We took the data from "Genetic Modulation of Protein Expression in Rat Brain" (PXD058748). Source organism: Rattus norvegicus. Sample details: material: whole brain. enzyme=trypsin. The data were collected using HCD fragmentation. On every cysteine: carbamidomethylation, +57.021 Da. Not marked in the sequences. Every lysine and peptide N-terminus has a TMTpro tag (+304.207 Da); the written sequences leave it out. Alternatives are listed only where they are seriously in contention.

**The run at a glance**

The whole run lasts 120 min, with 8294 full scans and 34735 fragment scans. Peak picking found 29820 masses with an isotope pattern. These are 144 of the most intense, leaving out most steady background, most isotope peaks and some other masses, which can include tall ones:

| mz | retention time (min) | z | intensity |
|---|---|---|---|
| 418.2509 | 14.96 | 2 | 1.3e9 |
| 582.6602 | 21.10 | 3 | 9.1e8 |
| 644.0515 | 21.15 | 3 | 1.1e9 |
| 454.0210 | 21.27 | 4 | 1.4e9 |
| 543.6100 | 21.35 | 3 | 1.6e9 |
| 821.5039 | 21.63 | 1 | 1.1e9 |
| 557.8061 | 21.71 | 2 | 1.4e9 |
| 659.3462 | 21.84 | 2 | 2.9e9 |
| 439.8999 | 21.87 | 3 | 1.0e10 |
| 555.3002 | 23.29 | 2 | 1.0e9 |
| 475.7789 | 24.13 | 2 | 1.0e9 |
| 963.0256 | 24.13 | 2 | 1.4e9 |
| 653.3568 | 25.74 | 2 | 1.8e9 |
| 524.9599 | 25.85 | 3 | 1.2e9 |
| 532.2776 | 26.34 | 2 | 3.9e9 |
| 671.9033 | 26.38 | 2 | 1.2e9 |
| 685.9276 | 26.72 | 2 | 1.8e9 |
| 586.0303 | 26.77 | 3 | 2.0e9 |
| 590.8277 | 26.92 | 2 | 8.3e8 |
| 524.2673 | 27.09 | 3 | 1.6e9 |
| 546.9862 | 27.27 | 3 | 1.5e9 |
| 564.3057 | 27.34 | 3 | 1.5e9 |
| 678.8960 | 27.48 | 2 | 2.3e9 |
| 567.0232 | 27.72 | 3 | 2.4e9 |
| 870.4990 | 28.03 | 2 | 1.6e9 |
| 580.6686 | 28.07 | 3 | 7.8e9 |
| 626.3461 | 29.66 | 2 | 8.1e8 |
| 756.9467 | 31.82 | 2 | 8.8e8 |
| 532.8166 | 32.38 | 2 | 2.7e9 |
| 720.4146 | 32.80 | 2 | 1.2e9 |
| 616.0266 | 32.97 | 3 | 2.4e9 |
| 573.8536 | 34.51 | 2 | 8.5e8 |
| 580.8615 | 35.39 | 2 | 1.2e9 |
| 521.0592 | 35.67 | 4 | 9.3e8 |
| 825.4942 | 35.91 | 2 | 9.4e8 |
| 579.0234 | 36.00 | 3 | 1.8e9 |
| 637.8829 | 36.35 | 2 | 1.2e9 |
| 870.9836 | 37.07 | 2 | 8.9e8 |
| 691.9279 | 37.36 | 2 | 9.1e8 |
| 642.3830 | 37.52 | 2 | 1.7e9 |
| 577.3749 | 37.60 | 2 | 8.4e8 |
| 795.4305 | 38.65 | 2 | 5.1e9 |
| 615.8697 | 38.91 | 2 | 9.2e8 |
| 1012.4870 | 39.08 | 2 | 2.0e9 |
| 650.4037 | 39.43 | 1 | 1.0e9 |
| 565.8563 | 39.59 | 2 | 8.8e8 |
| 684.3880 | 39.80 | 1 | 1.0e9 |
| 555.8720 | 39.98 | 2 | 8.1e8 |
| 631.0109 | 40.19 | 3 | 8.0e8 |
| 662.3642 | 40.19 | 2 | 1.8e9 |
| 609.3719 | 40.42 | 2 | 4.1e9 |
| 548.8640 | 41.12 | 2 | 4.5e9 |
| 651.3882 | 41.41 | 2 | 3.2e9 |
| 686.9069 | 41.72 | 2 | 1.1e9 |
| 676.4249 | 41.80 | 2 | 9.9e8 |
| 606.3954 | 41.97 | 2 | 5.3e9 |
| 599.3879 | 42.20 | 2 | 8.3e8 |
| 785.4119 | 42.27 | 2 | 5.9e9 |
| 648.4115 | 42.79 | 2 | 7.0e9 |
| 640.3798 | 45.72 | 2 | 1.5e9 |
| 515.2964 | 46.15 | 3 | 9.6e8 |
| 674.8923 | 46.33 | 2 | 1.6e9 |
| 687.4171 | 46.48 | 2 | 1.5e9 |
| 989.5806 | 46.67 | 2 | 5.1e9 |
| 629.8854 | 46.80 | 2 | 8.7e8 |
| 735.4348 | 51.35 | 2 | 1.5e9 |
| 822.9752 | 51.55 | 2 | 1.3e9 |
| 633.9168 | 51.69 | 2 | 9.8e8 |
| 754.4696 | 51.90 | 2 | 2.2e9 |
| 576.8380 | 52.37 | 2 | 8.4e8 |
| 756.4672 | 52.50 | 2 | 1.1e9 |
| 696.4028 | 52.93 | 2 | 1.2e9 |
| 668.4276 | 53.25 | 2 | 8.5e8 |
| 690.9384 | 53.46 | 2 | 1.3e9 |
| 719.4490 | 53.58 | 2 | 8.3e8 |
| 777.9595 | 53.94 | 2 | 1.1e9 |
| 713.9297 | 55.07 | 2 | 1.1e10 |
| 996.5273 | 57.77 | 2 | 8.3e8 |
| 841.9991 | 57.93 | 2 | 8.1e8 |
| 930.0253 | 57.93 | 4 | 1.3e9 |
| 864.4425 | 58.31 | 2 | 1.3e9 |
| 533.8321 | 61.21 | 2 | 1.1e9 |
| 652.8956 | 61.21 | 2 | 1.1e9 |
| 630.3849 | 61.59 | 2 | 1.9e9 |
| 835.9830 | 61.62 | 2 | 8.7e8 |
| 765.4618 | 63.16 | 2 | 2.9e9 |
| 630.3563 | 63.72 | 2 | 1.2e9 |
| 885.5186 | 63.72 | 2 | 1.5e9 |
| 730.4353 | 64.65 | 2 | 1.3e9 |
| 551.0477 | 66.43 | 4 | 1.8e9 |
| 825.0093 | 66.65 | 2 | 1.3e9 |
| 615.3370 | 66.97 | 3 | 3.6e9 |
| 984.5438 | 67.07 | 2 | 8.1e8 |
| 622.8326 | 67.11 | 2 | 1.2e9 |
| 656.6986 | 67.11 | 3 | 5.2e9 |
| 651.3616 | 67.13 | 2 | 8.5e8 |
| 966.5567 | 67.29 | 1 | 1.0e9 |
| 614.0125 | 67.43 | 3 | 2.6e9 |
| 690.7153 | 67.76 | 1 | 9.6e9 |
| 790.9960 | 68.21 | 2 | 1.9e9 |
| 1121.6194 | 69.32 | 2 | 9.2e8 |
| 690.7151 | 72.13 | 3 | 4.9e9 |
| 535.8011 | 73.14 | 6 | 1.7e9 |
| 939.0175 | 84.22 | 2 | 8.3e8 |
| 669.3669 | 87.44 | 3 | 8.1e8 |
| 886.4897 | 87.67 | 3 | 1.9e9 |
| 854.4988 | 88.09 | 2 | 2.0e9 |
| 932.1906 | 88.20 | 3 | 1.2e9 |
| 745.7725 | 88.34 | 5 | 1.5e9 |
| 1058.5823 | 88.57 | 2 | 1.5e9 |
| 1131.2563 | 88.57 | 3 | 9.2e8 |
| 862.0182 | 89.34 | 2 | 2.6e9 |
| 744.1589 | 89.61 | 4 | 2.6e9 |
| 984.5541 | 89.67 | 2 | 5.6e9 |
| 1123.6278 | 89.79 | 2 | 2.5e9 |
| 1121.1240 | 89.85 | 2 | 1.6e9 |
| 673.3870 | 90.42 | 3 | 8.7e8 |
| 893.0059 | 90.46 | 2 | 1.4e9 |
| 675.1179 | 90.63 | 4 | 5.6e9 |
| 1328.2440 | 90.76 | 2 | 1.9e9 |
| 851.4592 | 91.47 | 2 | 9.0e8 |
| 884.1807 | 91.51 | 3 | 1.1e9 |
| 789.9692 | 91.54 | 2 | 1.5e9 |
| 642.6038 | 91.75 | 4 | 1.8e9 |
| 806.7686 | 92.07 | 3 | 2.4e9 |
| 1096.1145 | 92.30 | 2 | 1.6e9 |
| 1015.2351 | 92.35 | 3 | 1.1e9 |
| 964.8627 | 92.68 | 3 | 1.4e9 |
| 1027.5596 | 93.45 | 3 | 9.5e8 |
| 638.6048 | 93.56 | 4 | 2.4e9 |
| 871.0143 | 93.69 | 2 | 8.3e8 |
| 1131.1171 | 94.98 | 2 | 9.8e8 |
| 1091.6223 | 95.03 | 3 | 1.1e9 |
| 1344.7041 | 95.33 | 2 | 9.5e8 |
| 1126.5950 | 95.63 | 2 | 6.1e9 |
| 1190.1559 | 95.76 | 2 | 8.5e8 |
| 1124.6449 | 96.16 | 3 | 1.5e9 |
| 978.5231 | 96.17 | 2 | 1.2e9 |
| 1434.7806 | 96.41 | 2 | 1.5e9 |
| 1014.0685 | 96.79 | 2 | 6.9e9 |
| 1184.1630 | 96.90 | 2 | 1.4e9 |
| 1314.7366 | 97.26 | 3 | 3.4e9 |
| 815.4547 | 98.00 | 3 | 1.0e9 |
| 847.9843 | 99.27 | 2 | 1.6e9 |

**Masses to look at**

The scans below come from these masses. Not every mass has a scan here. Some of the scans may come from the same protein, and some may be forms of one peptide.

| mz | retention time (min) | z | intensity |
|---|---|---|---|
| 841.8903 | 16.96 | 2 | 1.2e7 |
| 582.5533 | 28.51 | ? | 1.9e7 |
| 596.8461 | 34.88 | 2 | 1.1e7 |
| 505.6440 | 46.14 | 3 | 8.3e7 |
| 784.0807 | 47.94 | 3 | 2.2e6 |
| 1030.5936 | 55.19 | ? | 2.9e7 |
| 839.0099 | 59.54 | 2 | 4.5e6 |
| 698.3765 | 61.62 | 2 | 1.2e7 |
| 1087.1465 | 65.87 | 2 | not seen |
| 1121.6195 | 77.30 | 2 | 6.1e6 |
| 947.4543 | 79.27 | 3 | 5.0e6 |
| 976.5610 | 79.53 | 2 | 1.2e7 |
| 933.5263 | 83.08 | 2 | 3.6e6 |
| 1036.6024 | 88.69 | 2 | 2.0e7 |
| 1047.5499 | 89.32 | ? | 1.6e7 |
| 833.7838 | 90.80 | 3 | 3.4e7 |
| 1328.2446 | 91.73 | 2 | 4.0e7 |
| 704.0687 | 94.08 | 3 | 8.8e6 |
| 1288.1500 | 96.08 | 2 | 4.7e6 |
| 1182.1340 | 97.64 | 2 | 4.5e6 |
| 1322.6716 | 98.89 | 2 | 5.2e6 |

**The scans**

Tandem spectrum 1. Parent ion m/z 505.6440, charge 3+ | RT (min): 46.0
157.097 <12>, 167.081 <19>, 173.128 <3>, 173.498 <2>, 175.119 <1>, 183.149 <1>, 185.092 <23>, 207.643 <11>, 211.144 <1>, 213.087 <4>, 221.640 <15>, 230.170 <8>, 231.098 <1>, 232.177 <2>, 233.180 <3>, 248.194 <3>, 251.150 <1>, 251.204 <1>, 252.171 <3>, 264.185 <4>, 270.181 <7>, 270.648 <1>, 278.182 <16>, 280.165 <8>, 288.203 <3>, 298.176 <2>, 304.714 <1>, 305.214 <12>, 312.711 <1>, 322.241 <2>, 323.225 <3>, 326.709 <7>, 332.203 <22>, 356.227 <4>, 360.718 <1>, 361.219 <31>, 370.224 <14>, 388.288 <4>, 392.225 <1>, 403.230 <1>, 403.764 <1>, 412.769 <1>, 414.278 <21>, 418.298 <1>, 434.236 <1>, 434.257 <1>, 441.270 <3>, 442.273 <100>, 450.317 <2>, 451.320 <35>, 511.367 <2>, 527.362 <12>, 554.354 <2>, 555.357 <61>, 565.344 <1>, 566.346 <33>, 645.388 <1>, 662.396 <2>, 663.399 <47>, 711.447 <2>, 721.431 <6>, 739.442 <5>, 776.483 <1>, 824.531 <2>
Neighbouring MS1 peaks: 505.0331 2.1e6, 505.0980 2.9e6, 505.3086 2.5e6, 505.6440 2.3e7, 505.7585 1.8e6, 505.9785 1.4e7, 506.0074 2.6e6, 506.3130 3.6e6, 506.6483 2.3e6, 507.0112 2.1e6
Fragment ions:
y1 +K: 451.320
y2 +D: 566.346
y3 +P: 663.399
y3++: 332.203
y4 +I: 776.483
b1 +H: 442.273
b1++: 221.640
b2 +L: 555.357
b2++: 278.182
b3++ +P: 326.709
b4 +S: 739.442
b4++: 370.224
y3-H2O: 645.388
b4-H2O: 721.431
b4-H2O++: 361.219
a1: 414.278
a2: 527.362
a4: 711.447
internal PS-CO: 157.097
internal PS-H2O: 167.081
internal LP-CO: 183.149
internal PS: 185.092
internal LP: 211.144
internal PD: 213.087
internal LPS-H2O: 280.165
internal LPS: 298.176
cleaved tag: 305.214
ID: HLPSIPDK, very strong, 99%

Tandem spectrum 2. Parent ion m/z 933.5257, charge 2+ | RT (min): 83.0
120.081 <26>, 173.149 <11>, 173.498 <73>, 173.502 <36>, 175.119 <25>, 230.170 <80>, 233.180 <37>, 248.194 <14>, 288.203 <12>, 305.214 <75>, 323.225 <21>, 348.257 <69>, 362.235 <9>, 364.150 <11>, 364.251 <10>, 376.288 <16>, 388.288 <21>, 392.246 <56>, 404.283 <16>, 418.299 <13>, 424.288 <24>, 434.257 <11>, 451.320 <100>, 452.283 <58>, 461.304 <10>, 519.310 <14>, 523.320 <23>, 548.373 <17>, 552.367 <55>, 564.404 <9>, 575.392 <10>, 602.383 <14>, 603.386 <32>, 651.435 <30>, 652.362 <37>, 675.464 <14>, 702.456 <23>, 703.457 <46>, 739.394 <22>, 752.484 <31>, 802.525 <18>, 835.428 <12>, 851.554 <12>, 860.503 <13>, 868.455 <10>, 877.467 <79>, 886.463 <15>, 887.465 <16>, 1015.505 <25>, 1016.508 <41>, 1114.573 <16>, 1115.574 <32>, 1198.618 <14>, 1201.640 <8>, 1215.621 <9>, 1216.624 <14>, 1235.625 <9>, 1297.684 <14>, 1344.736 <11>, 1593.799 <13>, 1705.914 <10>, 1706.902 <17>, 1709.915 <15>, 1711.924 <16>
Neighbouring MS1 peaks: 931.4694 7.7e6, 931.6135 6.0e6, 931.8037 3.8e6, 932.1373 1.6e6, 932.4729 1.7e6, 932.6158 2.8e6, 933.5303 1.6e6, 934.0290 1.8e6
Fragment ions:
y1 +K: 451.320
y2 +T: 552.367
y3 +V: 651.435
y4 +T: 752.484
y5 +V: 851.554
b1 +F: 452.283
b2 +A: 523.320
b3 +E: 652.362
b4 +S: 739.394
b5 +F: 886.463
b6 +E: 1015.505
b7 +V: 1114.573
b8 +T: 1215.621
b5-H2O: 868.455
a1: 424.288
internal ESF: 364.150
immonium F: 120.081
cleaved tag: 305.214
b5 isotope: 887.465
b8 isotope: 1216.624
ID: FAESFEVTVTK, very strong, 99%

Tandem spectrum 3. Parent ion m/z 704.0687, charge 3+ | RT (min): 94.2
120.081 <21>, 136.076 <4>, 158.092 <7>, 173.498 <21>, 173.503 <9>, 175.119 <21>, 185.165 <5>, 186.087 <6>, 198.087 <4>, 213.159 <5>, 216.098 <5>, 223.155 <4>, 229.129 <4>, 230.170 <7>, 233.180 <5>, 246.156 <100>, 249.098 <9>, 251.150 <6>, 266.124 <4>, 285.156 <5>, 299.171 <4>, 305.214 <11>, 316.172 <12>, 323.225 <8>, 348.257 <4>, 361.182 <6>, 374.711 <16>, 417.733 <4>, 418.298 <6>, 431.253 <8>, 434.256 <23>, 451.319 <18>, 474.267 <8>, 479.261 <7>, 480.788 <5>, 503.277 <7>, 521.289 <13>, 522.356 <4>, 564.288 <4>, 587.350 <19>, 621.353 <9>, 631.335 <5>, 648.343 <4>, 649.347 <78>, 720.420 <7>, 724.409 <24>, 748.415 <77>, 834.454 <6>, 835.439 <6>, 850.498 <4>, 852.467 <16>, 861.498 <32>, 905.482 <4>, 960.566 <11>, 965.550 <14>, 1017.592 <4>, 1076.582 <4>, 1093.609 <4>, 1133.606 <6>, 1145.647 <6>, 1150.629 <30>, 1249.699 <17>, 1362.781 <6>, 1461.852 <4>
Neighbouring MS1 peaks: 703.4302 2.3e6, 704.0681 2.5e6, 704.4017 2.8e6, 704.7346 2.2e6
Fragment ions:
y1 +R: 175.119
y2 +A: 246.156
y3 +D: 361.182
y4 +L: 474.267
y5 +L: 587.350
y6 +H: 724.409
y7 +Q: 852.467
y8 +I: 965.550
y9 +Q: 1093.609
y10 +G: 1150.629
y11 +V: 1249.699
y12 +L: 1362.781
y13 +V: 1461.852
b1 +E: 434.256
b2 +S: 521.289
b3 +Q: 649.347
b4 +V: 748.415
b5 +L: 861.498
b6 +V: 960.566
b7 +G: 1017.592
b8 +Q: 1145.647
y1-NH3: 158.092
y2-NH3: 229.129
y7-H2O: 834.454
y7-NH3: 835.439
y7-H2O++: 417.733
y9-NH3: 1076.582
y10-NH3: 1133.606
b2-H2O: 503.277
b3-H2O: 631.335
a3: 621.353
a4: 720.420
internal VL-CO: 185.165
internal GQ: 186.087
internal SQ-H2O: 198.087
internal VL: 213.159
internal SQ: 216.098
internal HL-CO: 223.155
internal HL: 251.150
internal QH: 266.124
internal VGQ: 285.156
internal GQI: 299.171
internal HLLD: 479.261
cleaved tag: 305.214
ID: ESQVLVGQIQHLLDAR, very strong, 99%

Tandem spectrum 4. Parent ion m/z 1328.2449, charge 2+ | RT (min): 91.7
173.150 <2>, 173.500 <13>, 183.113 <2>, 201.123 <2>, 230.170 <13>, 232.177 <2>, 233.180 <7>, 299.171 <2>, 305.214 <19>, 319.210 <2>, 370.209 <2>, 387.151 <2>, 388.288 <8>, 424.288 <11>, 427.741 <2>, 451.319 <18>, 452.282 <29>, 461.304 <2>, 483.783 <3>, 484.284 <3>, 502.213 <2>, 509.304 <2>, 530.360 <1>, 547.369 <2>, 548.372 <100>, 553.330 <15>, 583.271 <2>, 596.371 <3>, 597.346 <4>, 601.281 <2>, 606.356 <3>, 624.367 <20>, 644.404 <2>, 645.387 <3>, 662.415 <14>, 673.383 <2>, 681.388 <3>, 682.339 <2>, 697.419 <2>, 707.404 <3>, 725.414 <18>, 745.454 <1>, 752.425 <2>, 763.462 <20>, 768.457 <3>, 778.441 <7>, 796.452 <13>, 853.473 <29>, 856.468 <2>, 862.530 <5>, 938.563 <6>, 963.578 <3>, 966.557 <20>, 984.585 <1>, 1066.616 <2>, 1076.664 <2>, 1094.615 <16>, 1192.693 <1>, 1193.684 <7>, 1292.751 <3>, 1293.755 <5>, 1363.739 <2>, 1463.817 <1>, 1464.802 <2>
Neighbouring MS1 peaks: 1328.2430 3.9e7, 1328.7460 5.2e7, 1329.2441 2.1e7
Fragment ions:
y1 +K: 451.319
y2 +P: 548.372
y3 +N: 662.415
y4 +T: 763.462
y5 +V: 862.530
y6 +T: 963.578
y7 +L: 1076.664
y10 +GDD: 1363.739
b1 +F: 452.282
b2 +T: 553.330
b3 +A: 624.367
b4 +T: 725.414
b5 +A: 796.452
b6 +G: 853.473
b7 +I: 966.557
b8 +Q: 1094.615
b9 +V: 1193.684
b10 +V: 1292.751
b12 +GD: 1464.802
y2-H2O: 530.360
y3-H2O: 644.404
y3-NH3: 645.387
y4-H2O: 745.454
b3-H2O: 606.356
b4-H2O: 707.404
b5-H2O: 778.441
a1: 424.288
a3: 596.371
a4: 697.419
a5: 768.457
a7: 938.563
a8: 1066.616
internal TV-H2O: 183.113
internal TV: 201.123
internal GIQ: 299.171
internal AGIQ: 370.209
internal VGDD: 387.151
cleaved tag: 305.214
b10 isotope: 1293.755
ID: FTATAGIQVVGDDLTVTNPK, very strong, 99%

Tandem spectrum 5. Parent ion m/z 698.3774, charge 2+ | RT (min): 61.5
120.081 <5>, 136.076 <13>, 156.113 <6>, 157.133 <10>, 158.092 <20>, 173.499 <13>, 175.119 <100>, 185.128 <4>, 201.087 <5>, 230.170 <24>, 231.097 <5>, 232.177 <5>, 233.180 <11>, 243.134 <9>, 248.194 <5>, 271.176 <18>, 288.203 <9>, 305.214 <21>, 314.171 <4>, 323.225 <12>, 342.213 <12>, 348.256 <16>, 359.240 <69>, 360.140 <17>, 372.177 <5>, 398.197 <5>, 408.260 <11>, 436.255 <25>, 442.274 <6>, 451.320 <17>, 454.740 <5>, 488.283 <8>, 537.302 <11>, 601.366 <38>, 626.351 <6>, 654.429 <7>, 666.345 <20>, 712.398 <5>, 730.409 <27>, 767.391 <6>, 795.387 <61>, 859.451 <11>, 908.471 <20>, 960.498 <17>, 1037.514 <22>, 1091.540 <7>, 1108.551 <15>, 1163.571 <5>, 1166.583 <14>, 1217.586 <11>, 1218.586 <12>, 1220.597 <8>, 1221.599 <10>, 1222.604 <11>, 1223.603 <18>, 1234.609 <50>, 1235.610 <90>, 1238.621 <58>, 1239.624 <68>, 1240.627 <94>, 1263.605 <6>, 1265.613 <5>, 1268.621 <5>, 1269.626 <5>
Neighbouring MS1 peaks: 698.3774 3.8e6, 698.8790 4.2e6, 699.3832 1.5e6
Fragment ions:
y1 +R: 175.119
y2 +L: 288.203
y3 +A: 359.240
y4 +E: 488.283
y5 +L: 601.366
y6 +E: 730.409
y7 +E: 859.451
y8 +T: 960.498
b1 +M: 436.255
b2 +T: 537.302
b3 +E: 666.345
b4 +E: 795.387
b5 +L: 908.471
b6 +E: 1037.514
b7 +A: 1108.551
y1-NH3: 158.092
y2-NH3: 271.176
y3-NH3: 342.213
y6-H2O: 712.398
a1: 408.260
a4: 767.391
internal AL-CO: 157.133
internal AL: 185.128
internal EA: 201.087
internal TE: 231.097
internal EL: 243.134
internal LEA: 314.171
internal TEE: 360.140
internal EEL: 372.177
cleaved tag: 305.214
ID: MTEELEALR, very strong, 99%

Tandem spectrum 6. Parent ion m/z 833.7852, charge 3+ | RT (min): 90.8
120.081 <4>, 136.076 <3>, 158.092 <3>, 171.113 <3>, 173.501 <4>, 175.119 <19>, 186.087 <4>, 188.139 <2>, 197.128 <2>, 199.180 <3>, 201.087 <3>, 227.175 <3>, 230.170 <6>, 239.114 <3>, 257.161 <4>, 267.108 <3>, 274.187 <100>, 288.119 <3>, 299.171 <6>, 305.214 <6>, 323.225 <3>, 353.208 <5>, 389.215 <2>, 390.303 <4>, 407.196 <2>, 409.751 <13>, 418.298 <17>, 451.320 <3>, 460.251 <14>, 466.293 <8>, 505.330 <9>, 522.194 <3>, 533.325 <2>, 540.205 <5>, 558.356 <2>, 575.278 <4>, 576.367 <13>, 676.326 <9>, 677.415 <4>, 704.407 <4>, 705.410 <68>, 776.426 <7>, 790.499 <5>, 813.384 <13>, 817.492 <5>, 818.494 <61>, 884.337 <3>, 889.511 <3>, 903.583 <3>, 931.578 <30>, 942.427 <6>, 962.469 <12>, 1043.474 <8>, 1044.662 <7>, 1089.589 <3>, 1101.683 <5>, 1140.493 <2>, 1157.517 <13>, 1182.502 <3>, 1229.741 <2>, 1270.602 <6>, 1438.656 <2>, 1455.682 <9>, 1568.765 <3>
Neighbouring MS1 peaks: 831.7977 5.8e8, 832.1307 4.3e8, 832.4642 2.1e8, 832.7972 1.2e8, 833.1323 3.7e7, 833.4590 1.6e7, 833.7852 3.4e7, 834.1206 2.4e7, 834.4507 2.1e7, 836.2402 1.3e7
Fragment ions:
y1 +R: 175.119
y2 +V: 274.187
y3 +D: 389.215
y4 +A: 460.251
y5 +D: 575.278
y6 +T: 676.326
y7 +H: 813.384
y7++: 407.196
y8 +E: 942.427
y9 +T: 1043.474
y10 +N: 1157.517
y11 +L: 1270.602
y13 +GQ: 1455.682
y14 +L: 1568.765
b1 +L: 418.298
b2 +S: 505.330
b3 +A: 576.367
b4 +E: 705.410
b5 +L: 818.494
b6 +L: 931.578
b7 +L: 1044.662
b8 +G: 1101.683
b9 +Q: 1229.741
y1-NH3: 158.092
y2-NH3: 257.161
y10-NH3: 1140.493
y13-NH3: 1438.656
b3-H2O: 558.356
a1: 390.303
a4: 677.415
a5: 790.499
a6: 903.583
internal LG: 171.113
internal GQ: 186.087
internal LL-CO: 199.180
internal AE: 201.087
internal LL: 227.175
internal HT: 239.114
internal EH: 267.108
internal SAE: 288.119
internal LGQ: 299.171
cleaved tag: 305.214
ID: LSAELLLGQLNTEHTDADVR, very strong, 99%

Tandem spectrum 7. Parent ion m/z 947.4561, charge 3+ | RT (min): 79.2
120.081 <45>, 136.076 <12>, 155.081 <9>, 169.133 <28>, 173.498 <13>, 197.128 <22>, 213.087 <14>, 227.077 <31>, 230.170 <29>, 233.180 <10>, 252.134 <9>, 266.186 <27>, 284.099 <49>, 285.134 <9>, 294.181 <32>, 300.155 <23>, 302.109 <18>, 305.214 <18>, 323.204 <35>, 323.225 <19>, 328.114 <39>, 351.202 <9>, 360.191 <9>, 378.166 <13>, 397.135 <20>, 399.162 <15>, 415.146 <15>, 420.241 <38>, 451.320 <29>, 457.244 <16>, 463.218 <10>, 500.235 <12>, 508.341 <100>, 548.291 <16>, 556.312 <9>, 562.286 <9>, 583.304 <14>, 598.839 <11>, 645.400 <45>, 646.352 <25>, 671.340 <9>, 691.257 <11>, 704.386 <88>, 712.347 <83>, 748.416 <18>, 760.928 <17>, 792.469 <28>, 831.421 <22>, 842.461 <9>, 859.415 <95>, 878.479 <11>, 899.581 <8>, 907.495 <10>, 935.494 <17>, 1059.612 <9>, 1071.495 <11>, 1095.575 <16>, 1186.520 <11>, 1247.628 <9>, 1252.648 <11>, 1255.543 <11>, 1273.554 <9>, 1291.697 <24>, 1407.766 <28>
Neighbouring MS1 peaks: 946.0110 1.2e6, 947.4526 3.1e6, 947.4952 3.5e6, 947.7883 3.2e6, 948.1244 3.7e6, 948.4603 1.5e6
Fragment ions:
y1 +K: 451.320
y2 +G: 508.341
y3 +H: 645.400
y3++: 323.204
y4 +F: 792.469
y5 +D: 907.495
y7 +ST: 1095.575
y7++: 548.291
y9 +PV: 1291.697
y9++: 646.352
b1 +D: 420.241
b2 +Y: 583.304
b3 +E: 712.347
b4 +F: 859.415
b6 +PD: 1071.495
b7 +D: 1186.520
b8 +S: 1273.554
b8-H2O: 1255.543
a4: 831.421
internal PV-CO: 169.133
internal PV: 197.128
internal PD: 213.087
internal FH: 285.134
internal PDD: 328.114
internal PDDS: 415.146
internal PVSTD: 500.235
internal PDDSFE: 691.257
immonium F: 120.081
immonium Y: 136.076
cleaved tag: 305.214
ID: DYEFPDDSFEPVSTDFHGK, very strong, 99%

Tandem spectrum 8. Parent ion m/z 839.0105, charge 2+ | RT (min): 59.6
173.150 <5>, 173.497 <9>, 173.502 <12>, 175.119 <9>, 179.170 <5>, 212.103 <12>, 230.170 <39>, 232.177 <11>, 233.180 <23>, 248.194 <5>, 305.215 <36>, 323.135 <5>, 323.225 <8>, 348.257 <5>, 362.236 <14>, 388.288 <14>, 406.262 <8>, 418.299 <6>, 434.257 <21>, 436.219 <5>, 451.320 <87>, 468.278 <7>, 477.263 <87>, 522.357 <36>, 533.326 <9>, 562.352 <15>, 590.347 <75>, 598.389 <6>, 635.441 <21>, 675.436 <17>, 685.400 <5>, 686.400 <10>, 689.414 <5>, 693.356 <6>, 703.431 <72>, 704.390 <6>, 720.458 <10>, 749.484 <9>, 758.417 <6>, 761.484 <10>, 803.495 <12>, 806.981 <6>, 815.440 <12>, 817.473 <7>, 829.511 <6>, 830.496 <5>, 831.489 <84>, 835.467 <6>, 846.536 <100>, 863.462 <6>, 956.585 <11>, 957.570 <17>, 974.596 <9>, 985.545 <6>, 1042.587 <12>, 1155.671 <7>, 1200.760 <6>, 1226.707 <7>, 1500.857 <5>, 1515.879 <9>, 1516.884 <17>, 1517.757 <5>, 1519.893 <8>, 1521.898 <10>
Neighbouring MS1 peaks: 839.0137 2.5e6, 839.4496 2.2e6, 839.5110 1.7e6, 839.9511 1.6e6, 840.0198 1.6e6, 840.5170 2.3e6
Fragment ions:
y1 +K: 451.320
y2 +A: 522.357
y3 +L: 635.441
y4 +N: 749.484
y5 +P: 846.536
y6 +Q: 974.596
y8 +LI: 1200.760
b1 +G: 362.236
b2 +D: 477.263
b3 +L: 590.347
b4 +I: 703.431
b5 +Q: 831.489
b7 +PN: 1042.587
b8 +L: 1155.671
b9 +A: 1226.707
y5-NH3: 829.511
y6-NH3: 957.570
a3: 562.352
a4: 675.436
a5: 803.495
p-NH3++: 830.496
internal PN: 212.103
cleaved tag: 305.215
ID: GDLIQPNLAK, very strong, 99%

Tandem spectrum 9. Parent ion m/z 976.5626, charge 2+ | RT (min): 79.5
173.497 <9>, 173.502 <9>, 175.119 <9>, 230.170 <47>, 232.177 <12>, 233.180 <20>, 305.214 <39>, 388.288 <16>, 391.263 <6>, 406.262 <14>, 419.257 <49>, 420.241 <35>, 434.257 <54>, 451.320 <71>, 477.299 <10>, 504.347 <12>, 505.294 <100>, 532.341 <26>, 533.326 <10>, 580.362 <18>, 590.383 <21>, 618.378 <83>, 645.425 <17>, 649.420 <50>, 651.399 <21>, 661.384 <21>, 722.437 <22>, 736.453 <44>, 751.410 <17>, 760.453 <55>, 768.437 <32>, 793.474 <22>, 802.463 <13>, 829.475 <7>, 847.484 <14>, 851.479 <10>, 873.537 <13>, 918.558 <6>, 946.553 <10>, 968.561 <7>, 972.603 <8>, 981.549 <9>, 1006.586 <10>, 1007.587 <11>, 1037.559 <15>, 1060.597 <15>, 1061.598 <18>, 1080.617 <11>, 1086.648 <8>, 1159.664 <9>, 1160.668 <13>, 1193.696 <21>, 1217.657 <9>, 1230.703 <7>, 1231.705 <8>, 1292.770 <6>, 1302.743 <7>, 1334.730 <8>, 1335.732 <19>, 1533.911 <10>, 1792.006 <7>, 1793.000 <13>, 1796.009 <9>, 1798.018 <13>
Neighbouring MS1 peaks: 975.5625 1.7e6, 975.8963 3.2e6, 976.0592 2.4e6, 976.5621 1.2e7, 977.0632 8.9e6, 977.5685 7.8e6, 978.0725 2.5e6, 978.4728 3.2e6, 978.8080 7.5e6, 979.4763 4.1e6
Fragment ions:
y1 +K: 451.320
y2 +E: 580.362
y3 +A: 651.399
y4 +A: 722.437
y5 +A: 793.474
y7 +NV: 1006.586
b1 +N: 419.257
b2 +I: 532.341
b3 +L: 645.425
b4 +D: 760.453
b5 +S: 847.484
b6 +V: 946.553
b7 +N: 1060.597
b8 +V: 1159.664
b9 +A: 1230.703
b5-H2O: 829.475
a1: 391.263
a2: 504.347
a6: 918.558
cleaved tag: 305.214
y7 isotope: 1007.587
b7 isotope: 1061.598
b9 isotope: 1231.705
ID: NILDSVNVAAAEK, strong, 90%

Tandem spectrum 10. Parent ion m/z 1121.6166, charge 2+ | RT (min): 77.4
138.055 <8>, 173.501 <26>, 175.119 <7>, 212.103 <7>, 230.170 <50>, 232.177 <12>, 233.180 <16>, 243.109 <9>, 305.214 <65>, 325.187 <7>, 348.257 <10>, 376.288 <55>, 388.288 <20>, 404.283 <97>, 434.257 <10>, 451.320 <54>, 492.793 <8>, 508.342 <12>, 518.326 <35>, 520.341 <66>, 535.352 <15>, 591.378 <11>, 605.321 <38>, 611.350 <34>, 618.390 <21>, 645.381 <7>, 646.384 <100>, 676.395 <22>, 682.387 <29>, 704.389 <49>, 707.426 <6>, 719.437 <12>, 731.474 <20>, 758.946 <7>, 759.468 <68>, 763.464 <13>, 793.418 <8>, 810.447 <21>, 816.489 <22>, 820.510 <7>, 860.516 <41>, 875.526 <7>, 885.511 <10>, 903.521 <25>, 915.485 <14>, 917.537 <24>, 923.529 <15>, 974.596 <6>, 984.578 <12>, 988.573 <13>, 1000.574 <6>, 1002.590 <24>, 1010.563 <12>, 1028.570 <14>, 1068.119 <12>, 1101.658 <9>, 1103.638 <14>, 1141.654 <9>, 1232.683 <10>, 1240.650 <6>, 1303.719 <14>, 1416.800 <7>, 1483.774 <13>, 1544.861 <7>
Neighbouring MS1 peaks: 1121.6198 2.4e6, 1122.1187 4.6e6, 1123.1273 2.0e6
Fragment ions:
y1 +K: 451.320
y2 +C: 611.350
y3 +A: 682.387
y4 +Q: 810.447
y5 +L: 923.529
y6 +S: 1010.563
y8 +TE: 1240.650
y11 +GSV: 1483.774
b1 +V: 404.283
b2 +N: 518.326
b3 +Q: 646.384
b4 +I: 759.468
b5 +G: 816.489
b6 +S: 903.521
b7 +V: 1002.590
b8 +T: 1103.638
b9 +E: 1232.683
y4-NH3: 793.418
b6-H2O: 885.511
b7-H2O: 984.578
a1: 376.288
a3: 618.390
a4: 731.474
a6: 875.526
a7: 974.596
internal NQ: 243.109
cleaved tag: 305.214
ID: VNQIGSVTESLQACK, moderate, 70% or VNQIGSVTESIQACK, very weak, 30%
These differ only by I and L, which have the same mass.

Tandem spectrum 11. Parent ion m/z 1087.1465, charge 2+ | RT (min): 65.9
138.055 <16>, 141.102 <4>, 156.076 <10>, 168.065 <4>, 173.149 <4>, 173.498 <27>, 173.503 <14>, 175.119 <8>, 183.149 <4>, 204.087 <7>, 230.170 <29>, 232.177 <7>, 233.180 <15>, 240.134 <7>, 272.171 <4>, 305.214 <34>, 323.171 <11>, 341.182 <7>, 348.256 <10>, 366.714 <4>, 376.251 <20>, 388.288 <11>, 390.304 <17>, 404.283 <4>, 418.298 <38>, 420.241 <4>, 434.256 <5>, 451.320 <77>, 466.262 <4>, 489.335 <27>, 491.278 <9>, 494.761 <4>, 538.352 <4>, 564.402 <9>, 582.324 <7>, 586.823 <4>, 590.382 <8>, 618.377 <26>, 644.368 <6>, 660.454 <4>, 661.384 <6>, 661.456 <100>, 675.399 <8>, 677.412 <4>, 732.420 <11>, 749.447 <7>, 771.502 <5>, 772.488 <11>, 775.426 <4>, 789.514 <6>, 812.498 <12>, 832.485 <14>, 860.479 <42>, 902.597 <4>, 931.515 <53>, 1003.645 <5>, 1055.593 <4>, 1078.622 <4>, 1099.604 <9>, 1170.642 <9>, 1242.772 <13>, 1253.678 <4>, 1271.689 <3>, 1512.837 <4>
Fragment ions:
y1 +K: 451.320
y2 +L: 564.402
y3 +P: 661.456
y4 +Q: 789.514
y5 +L: 902.597
y6 +T: 1003.645
y9 +PAA: 1242.772
b1 +L: 418.298
b2 +A: 489.335
b3 +E: 618.377
b4 +G: 675.399
b5 +G: 732.420
b6 +Q: 860.479
b7 +A: 931.515
b9 +PA: 1099.604
b10 +A: 1170.642
b11 +T: 1271.689
b13 +LQ: 1512.837
y4-H2O: 771.502
y4-NH3: 772.488
b11-H2O: 1253.678
a1: 390.304
a3: 590.382
a6: 832.485
p-NH3++: 1078.622
internal APA: 240.134
internal PAAT: 341.182
internal PAATLQ: 582.324
cleaved tag: 305.214
ID: LAEGGQAPAATLQPLK, very strong, 99%

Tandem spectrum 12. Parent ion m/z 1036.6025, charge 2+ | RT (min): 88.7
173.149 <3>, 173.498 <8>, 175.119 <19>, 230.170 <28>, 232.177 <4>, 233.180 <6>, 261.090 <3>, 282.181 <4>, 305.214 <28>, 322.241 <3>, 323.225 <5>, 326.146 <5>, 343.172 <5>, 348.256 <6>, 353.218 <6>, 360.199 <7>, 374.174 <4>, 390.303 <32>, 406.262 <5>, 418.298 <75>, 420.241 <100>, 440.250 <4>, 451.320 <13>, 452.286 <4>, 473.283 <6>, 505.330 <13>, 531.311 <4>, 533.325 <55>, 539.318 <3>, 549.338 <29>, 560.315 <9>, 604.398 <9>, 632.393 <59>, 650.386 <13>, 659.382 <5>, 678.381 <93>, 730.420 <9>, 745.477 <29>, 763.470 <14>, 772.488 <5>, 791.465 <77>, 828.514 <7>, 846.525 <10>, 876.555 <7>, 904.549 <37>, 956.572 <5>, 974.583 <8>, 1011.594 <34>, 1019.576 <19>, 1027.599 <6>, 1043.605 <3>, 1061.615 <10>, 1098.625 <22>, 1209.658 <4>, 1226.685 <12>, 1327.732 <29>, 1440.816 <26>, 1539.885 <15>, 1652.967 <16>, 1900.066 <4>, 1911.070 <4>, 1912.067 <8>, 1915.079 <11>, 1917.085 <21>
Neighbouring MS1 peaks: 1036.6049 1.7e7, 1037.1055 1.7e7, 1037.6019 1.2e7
Fragment ions:
y1 +R: 175.119
y3 +GQ: 360.199
y4 +L: 473.283
y5 +S: 560.315
y6 +V: 659.382
y7 +A: 730.420
y10 +PAL: 1011.594
y11 +S: 1098.625
y12 +Q: 1226.685
y13 +T: 1327.732
y14 +L: 1440.816
y15 +V: 1539.885
y16 +I: 1652.967
b1 +D: 420.241
b2 +I: 533.325
b3 +V: 632.393
b4 +L: 745.477
b5 +T: 846.525
b6 +Q: 974.583
b7 +S: 1061.615
y3-NH3: 343.172
y12-NH3: 1209.658
b5-H2O: 828.514
b6-H2O: 956.572
b7-H2O: 1043.605
a2: 505.330
a3: 604.398
p-H2O++: 1027.599
internal PAL: 282.181
internal PALA: 353.218
internal PALAV: 452.286
internal PALAVS: 539.318
cleaved tag: 305.214
ID: DIVLTQSPALAVSLGQR, very strong, 99%

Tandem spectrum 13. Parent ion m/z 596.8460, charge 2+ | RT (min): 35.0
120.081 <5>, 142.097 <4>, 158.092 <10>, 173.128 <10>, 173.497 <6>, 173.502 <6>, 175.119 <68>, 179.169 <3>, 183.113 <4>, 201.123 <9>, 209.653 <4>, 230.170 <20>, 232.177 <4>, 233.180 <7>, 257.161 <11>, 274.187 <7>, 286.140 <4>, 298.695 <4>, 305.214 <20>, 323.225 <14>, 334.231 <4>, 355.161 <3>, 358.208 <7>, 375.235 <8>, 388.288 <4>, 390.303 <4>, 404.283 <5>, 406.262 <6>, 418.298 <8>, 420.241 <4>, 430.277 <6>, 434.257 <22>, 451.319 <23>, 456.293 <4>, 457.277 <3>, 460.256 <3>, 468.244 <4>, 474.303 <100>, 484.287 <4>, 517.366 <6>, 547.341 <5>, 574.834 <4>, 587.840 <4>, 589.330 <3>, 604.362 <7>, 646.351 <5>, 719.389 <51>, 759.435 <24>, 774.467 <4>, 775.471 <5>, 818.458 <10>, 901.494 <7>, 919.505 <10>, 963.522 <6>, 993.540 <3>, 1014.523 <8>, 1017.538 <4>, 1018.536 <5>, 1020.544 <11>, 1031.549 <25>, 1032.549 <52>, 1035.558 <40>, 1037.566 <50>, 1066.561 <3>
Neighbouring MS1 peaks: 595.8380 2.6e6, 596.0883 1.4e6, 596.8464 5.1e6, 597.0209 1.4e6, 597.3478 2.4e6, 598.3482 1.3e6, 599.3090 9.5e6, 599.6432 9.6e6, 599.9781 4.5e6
Fragment ions:
y1 +R: 175.119
y2 +V: 274.187
y3 +T: 375.235
y4 +V: 474.303
y5 +D: 589.330
y6 +G: 646.351
y7 +L: 759.435
b1 +E: 434.257
b2 +L: 547.341
b3 +G: 604.362
b4 +D: 719.389
b5 +V: 818.458
b6 +T: 919.505
y1-NH3: 158.092
y2-NH3: 257.161
y3-NH3: 358.208
y4-H2O: 456.293
y4-NH3: 457.277
b6-H2O: 901.494
a1: 406.262
p-H2O++: 587.840
internal VT-CO: 173.128
internal VT-H2O: 183.113
internal VT: 201.123
internal LGD: 286.140
cleaved tag: 305.214
ID: ELGDVTVR, very strong, 99%

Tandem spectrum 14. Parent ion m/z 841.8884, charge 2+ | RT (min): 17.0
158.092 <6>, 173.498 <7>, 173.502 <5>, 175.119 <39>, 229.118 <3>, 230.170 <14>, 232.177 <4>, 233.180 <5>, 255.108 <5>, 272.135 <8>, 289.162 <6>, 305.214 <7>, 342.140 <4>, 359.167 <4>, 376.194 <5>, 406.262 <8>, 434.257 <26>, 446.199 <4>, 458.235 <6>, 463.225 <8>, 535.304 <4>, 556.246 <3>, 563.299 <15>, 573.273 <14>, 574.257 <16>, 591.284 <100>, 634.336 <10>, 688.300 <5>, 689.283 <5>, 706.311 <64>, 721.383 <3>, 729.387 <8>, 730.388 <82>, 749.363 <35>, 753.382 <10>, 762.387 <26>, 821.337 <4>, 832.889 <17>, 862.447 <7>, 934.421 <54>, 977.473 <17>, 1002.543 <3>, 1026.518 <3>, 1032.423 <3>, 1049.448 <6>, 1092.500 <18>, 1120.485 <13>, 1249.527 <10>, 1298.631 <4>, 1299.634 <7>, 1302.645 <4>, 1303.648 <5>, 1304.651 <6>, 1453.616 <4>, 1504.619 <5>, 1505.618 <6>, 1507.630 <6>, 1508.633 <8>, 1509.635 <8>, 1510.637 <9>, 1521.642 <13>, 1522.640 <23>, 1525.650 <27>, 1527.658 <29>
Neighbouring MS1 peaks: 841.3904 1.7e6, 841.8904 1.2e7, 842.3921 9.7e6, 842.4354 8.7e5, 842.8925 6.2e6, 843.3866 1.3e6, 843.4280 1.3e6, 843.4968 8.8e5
Fragment ions:
y1 +R: 175.119
y2 +N: 289.162
y3 +S: 376.194
y4 +S: 463.225
y5 +Q: 591.284
y6 +D: 706.311
y7 +D: 821.337
y8 +L: 934.421
y9 +D: 1049.448
y10 +A: 1120.485
y11 +E: 1249.527
b1 +E: 434.257
b2 +E: 563.299
b3 +A: 634.336
b4 +D: 749.363
b5 +L: 862.447
b6 +D: 977.473
b7 +D: 1092.500
y1-NH3: 158.092
y2-NH3: 272.135
y3-NH3: 359.167
y4-NH3: 446.199
y5-H2O: 573.273
y5-NH3: 574.257
y6-H2O: 688.300
y6-NH3: 689.283
y9-NH3: 1032.423
a1: 406.262
a2: 535.304
p-H2O++: 832.889
internal DL: 229.118
cleaved tag: 305.214
ID: EEADLDDQSSNR, very strong, 99%

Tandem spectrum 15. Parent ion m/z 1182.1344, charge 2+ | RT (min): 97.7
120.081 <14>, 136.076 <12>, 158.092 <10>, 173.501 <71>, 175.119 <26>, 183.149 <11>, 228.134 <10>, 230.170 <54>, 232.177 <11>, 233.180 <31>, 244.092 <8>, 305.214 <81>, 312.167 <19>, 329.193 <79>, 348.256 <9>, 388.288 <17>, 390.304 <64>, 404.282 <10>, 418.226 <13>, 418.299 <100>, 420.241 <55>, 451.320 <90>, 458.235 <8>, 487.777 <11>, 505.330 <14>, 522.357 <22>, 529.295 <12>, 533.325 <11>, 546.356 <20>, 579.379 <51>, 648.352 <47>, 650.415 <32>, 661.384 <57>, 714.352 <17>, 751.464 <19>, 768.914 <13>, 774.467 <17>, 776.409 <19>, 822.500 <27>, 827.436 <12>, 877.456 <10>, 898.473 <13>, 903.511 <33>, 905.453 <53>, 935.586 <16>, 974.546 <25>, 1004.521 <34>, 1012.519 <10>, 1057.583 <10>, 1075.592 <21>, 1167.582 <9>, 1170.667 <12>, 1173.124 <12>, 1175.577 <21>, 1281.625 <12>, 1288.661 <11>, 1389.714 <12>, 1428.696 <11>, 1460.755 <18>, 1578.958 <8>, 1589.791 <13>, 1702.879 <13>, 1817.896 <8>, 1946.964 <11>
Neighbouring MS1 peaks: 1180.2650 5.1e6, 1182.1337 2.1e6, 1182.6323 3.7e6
Fragment ions:
y1 +R: 175.119
y3 +PG: 329.193
y4 +E: 458.235
y6 +QQ: 714.352
y7 +L: 827.436
y8 +A: 898.473
y9 +N: 1012.519
y10 +Y: 1175.577
y11 +L: 1288.661
y12 +T: 1389.714
y13 +A: 1460.755
y14 +E: 1589.791
y15 +L: 1702.879
y16 +D: 1817.896
b1 +I: 418.299
b2 +Q: 546.356
b3 +D: 661.384
b4 +L: 774.467
b5 +E: 903.511
b6 +A: 974.546
b7 +T: 1075.592
y1-NH3: 158.092
y3-NH3: 312.167
b7-H2O: 1057.583
b8-H2O: 1170.667
a1: 390.304
p-H2O++: 1173.124
internal QD: 244.092
immonium Y: 136.076
cleaved tag: 305.214
ID: IQDLEATLYNALQQEPGR, very strong, 99%

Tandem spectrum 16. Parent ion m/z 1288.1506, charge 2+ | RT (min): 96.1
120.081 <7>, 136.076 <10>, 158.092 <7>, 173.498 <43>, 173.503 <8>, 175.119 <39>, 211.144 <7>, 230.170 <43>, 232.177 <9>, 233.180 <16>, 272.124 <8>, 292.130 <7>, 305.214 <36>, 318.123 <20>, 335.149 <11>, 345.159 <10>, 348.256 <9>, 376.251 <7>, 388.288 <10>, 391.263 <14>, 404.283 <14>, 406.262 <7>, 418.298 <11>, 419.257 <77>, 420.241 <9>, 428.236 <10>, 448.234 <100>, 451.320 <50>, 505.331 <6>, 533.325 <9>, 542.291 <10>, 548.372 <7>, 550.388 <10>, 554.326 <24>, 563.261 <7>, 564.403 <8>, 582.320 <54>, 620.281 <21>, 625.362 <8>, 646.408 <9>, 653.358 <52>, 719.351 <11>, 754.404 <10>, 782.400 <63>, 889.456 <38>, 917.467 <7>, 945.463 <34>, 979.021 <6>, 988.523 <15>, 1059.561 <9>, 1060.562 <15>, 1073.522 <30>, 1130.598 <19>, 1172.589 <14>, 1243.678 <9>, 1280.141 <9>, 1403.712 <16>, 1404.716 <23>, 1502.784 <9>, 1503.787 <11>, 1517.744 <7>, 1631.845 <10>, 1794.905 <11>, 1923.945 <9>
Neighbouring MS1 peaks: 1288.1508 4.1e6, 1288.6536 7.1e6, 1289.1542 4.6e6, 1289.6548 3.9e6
Fragment ions:
y1 +R: 175.119
y2 +C: 335.149
y3 +L: 448.234
y4 +D: 563.261
y5 +G: 620.281
y6 +V: 719.351
y8 +GL: 889.456
y9 +V: 988.523
y10 +A: 1059.561
y11 +A: 1130.598
y12 +L: 1243.678
y13 +C: 1403.712
y14 +V: 1502.784
b1 +N: 419.257
b2 +Y: 582.320
b3 +A: 653.358
b4 +E: 782.400
b5 +Y: 945.463
b6 +Q: 1073.522
b7 +V: 1172.589
y1-NH3: 158.092
y2-NH3: 318.123
a1: 391.263
a2: 554.326
a3: 625.362
a4: 754.404
a5: 917.467
internal VGD: 272.124
internal YQ: 292.130
internal CLA: 345.159
immonium Y: 136.076
cleaved tag: 305.214
y13 isotope: 1404.716
y14 isotope: 1503.787
ID: NYAEYQVCLAAVGLVGDLCR, very strong, 99%

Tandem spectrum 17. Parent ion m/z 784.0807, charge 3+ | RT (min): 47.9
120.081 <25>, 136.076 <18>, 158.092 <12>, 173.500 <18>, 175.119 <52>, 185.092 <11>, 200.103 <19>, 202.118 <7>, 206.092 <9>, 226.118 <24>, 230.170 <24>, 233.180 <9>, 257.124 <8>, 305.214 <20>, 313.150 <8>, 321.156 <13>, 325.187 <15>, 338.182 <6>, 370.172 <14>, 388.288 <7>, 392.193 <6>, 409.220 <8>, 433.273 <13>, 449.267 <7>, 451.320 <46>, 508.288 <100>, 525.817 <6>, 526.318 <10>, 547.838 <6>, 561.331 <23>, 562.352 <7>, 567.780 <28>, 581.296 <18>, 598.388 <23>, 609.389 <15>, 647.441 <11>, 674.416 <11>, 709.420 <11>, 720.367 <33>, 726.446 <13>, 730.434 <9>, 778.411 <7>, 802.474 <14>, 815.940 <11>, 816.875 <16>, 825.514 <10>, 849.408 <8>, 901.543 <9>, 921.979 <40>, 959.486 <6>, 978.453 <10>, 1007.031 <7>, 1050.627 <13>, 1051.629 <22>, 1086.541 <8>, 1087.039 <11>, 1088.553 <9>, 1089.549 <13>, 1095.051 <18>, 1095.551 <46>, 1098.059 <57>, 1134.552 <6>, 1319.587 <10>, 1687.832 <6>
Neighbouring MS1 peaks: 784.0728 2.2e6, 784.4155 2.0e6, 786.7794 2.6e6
Fragment ions:
y1 +R: 175.119
y2 +Y: 338.182
y3 +A: 409.220
y4 +V: 508.288
y6 +PD: 720.367
y7 +E: 849.408
y8 +E: 978.453
y9 +R: 1134.552
y9++: 567.780
y16++: 959.486
b1 +Q: 433.273
b2 +Q: 561.331
b3 +L: 674.416
b4 +Q: 802.474
b5 +V: 901.543
b11++: 815.940
b13++ +PD: 921.979
b15++ +VA: 1007.031
b16++ +Y: 1088.553
y1-NH3: 158.092
y2-NH3: 321.156
y3-NH3: 392.193
y11-NH3: 1319.587
p-NH3+++: 778.411
immonium Y: 136.076
cleaved tag: 305.214
ID: QQLQVISDREEPDVAYR, very strong, 99%

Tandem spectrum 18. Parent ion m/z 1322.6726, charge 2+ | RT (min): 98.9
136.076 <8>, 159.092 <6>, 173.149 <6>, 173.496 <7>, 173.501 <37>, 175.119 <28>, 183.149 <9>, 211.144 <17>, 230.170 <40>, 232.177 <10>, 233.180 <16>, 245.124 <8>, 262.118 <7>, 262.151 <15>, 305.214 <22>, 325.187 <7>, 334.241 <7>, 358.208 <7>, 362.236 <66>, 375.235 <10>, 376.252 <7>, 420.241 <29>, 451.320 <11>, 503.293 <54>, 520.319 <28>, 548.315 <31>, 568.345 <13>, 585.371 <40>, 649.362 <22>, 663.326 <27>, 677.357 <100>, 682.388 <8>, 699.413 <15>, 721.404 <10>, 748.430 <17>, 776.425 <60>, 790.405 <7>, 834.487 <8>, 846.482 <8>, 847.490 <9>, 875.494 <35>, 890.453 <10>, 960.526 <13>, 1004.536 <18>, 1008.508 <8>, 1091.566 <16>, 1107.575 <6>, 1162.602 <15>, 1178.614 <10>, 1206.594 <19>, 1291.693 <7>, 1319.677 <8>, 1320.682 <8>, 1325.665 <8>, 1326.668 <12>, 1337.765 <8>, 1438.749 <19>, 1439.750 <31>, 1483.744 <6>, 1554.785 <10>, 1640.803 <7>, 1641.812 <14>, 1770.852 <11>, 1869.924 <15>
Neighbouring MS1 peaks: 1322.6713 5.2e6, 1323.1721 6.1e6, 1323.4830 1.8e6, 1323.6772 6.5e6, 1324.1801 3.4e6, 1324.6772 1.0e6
Fragment ions:
y1 +R: 175.119
y2 +S: 262.151
y3 +I: 375.235
y5 +PL: 585.371
y6 +N: 699.413
y7 +F: 846.482
y8 +N: 960.526
y10 +AM: 1162.602
y11 +Y: 1325.665
y12 +L: 1438.749
y14 +SD: 1640.803
b1 +G: 362.236
b2 +W: 548.315
b3 +E: 677.357
b4 +V: 776.425
b5 +V: 875.494
b6 +E: 1004.536
b7 +S: 1091.566
b8 +D: 1206.594
b9 +L: 1319.677
y2-NH3: 245.124
y3-NH3: 358.208
y5-NH3: 568.345
y6-NH3: 682.388
a1: 334.241
a2: 520.319
a3: 649.362
a4: 748.430
internal PL-CO: 183.149
internal PL: 211.144
internal NF: 262.118
internal NPL: 325.187
immonium Y: 136.076
immonium W: 159.092
cleaved tag: 305.214
b9 isotope: 1320.682
y11 isotope: 1326.668
y12 isotope: 1439.750
ID: GWEVVESDLYAMNFNPLISR, very strong, 99%

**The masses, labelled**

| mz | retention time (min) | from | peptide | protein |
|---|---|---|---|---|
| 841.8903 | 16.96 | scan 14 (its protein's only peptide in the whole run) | EEADLDDQSSNR | Ppp1r12b (rests on one peptide) |
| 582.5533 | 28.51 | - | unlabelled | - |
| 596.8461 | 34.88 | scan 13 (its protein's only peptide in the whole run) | ELGDVTVR | Robo2 (rests on one peptide) |
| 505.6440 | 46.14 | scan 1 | HLPSIPDK | Slc27a4 |
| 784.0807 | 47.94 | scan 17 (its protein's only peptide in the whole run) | QQLQVISDREEPDVAYR | Cspg4 (rests on one peptide) |
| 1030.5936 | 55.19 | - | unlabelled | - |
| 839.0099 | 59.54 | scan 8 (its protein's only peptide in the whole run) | GDLIQPNLAK | Dipk1b (rests on one peptide) |
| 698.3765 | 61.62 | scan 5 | MTEELEALR | Cdc42bpa |
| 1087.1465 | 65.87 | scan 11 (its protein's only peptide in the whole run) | LAEGGQAPAATLQPLK | Rpp38 (rests on one peptide) |
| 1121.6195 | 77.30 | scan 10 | VNQIGSVTESLQACK (I or L uncertain) | Eno1 (or a close relative) |
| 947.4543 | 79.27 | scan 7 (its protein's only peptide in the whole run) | DYEFPDDSFEPVSTDFHGK | Abca8a (rests on one peptide) |
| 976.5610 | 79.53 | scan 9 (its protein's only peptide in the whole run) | NILDSVNVAAAEK | Mfn1 (rests on one peptide) |
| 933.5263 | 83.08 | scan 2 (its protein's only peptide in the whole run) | FAESFEVTVTK | Clstn1 (rests on one peptide) |
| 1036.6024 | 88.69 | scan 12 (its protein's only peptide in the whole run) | DIVLTQSPALAVSLGQR | RCG64259 (A6KMY7) (rests on one peptide) |
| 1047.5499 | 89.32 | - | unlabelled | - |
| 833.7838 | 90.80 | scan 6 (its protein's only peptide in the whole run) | LSAELLLGQLNTEHTDADVR | Tab1 (rests on one peptide) |
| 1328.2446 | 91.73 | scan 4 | FTATAGIQVVGDDLTVTNPK | Eno1 |
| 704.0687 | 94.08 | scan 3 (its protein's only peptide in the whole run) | ESQVLVGQIQHLLDAR | Lgmn (rests on one peptide) |
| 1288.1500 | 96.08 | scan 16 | NYAEYQVCLAAVGLVGDLCR | Kpnb1 |
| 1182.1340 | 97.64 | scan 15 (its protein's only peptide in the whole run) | IQDLEATLYNALQQEPGR | Jakmip1 (rests on one peptide) |
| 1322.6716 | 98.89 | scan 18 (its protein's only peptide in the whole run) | GWEVVESDLYAMNFNPLISR | Nqo1 (rests on one peptide) |

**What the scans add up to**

- Scans 4 and 10: 2 peptides of Alpha-enolase (Eno1, P04764). These scans cover residues 307-326 and 344-358 of its 434 residues. 1 of the peptides could also come from a close relative.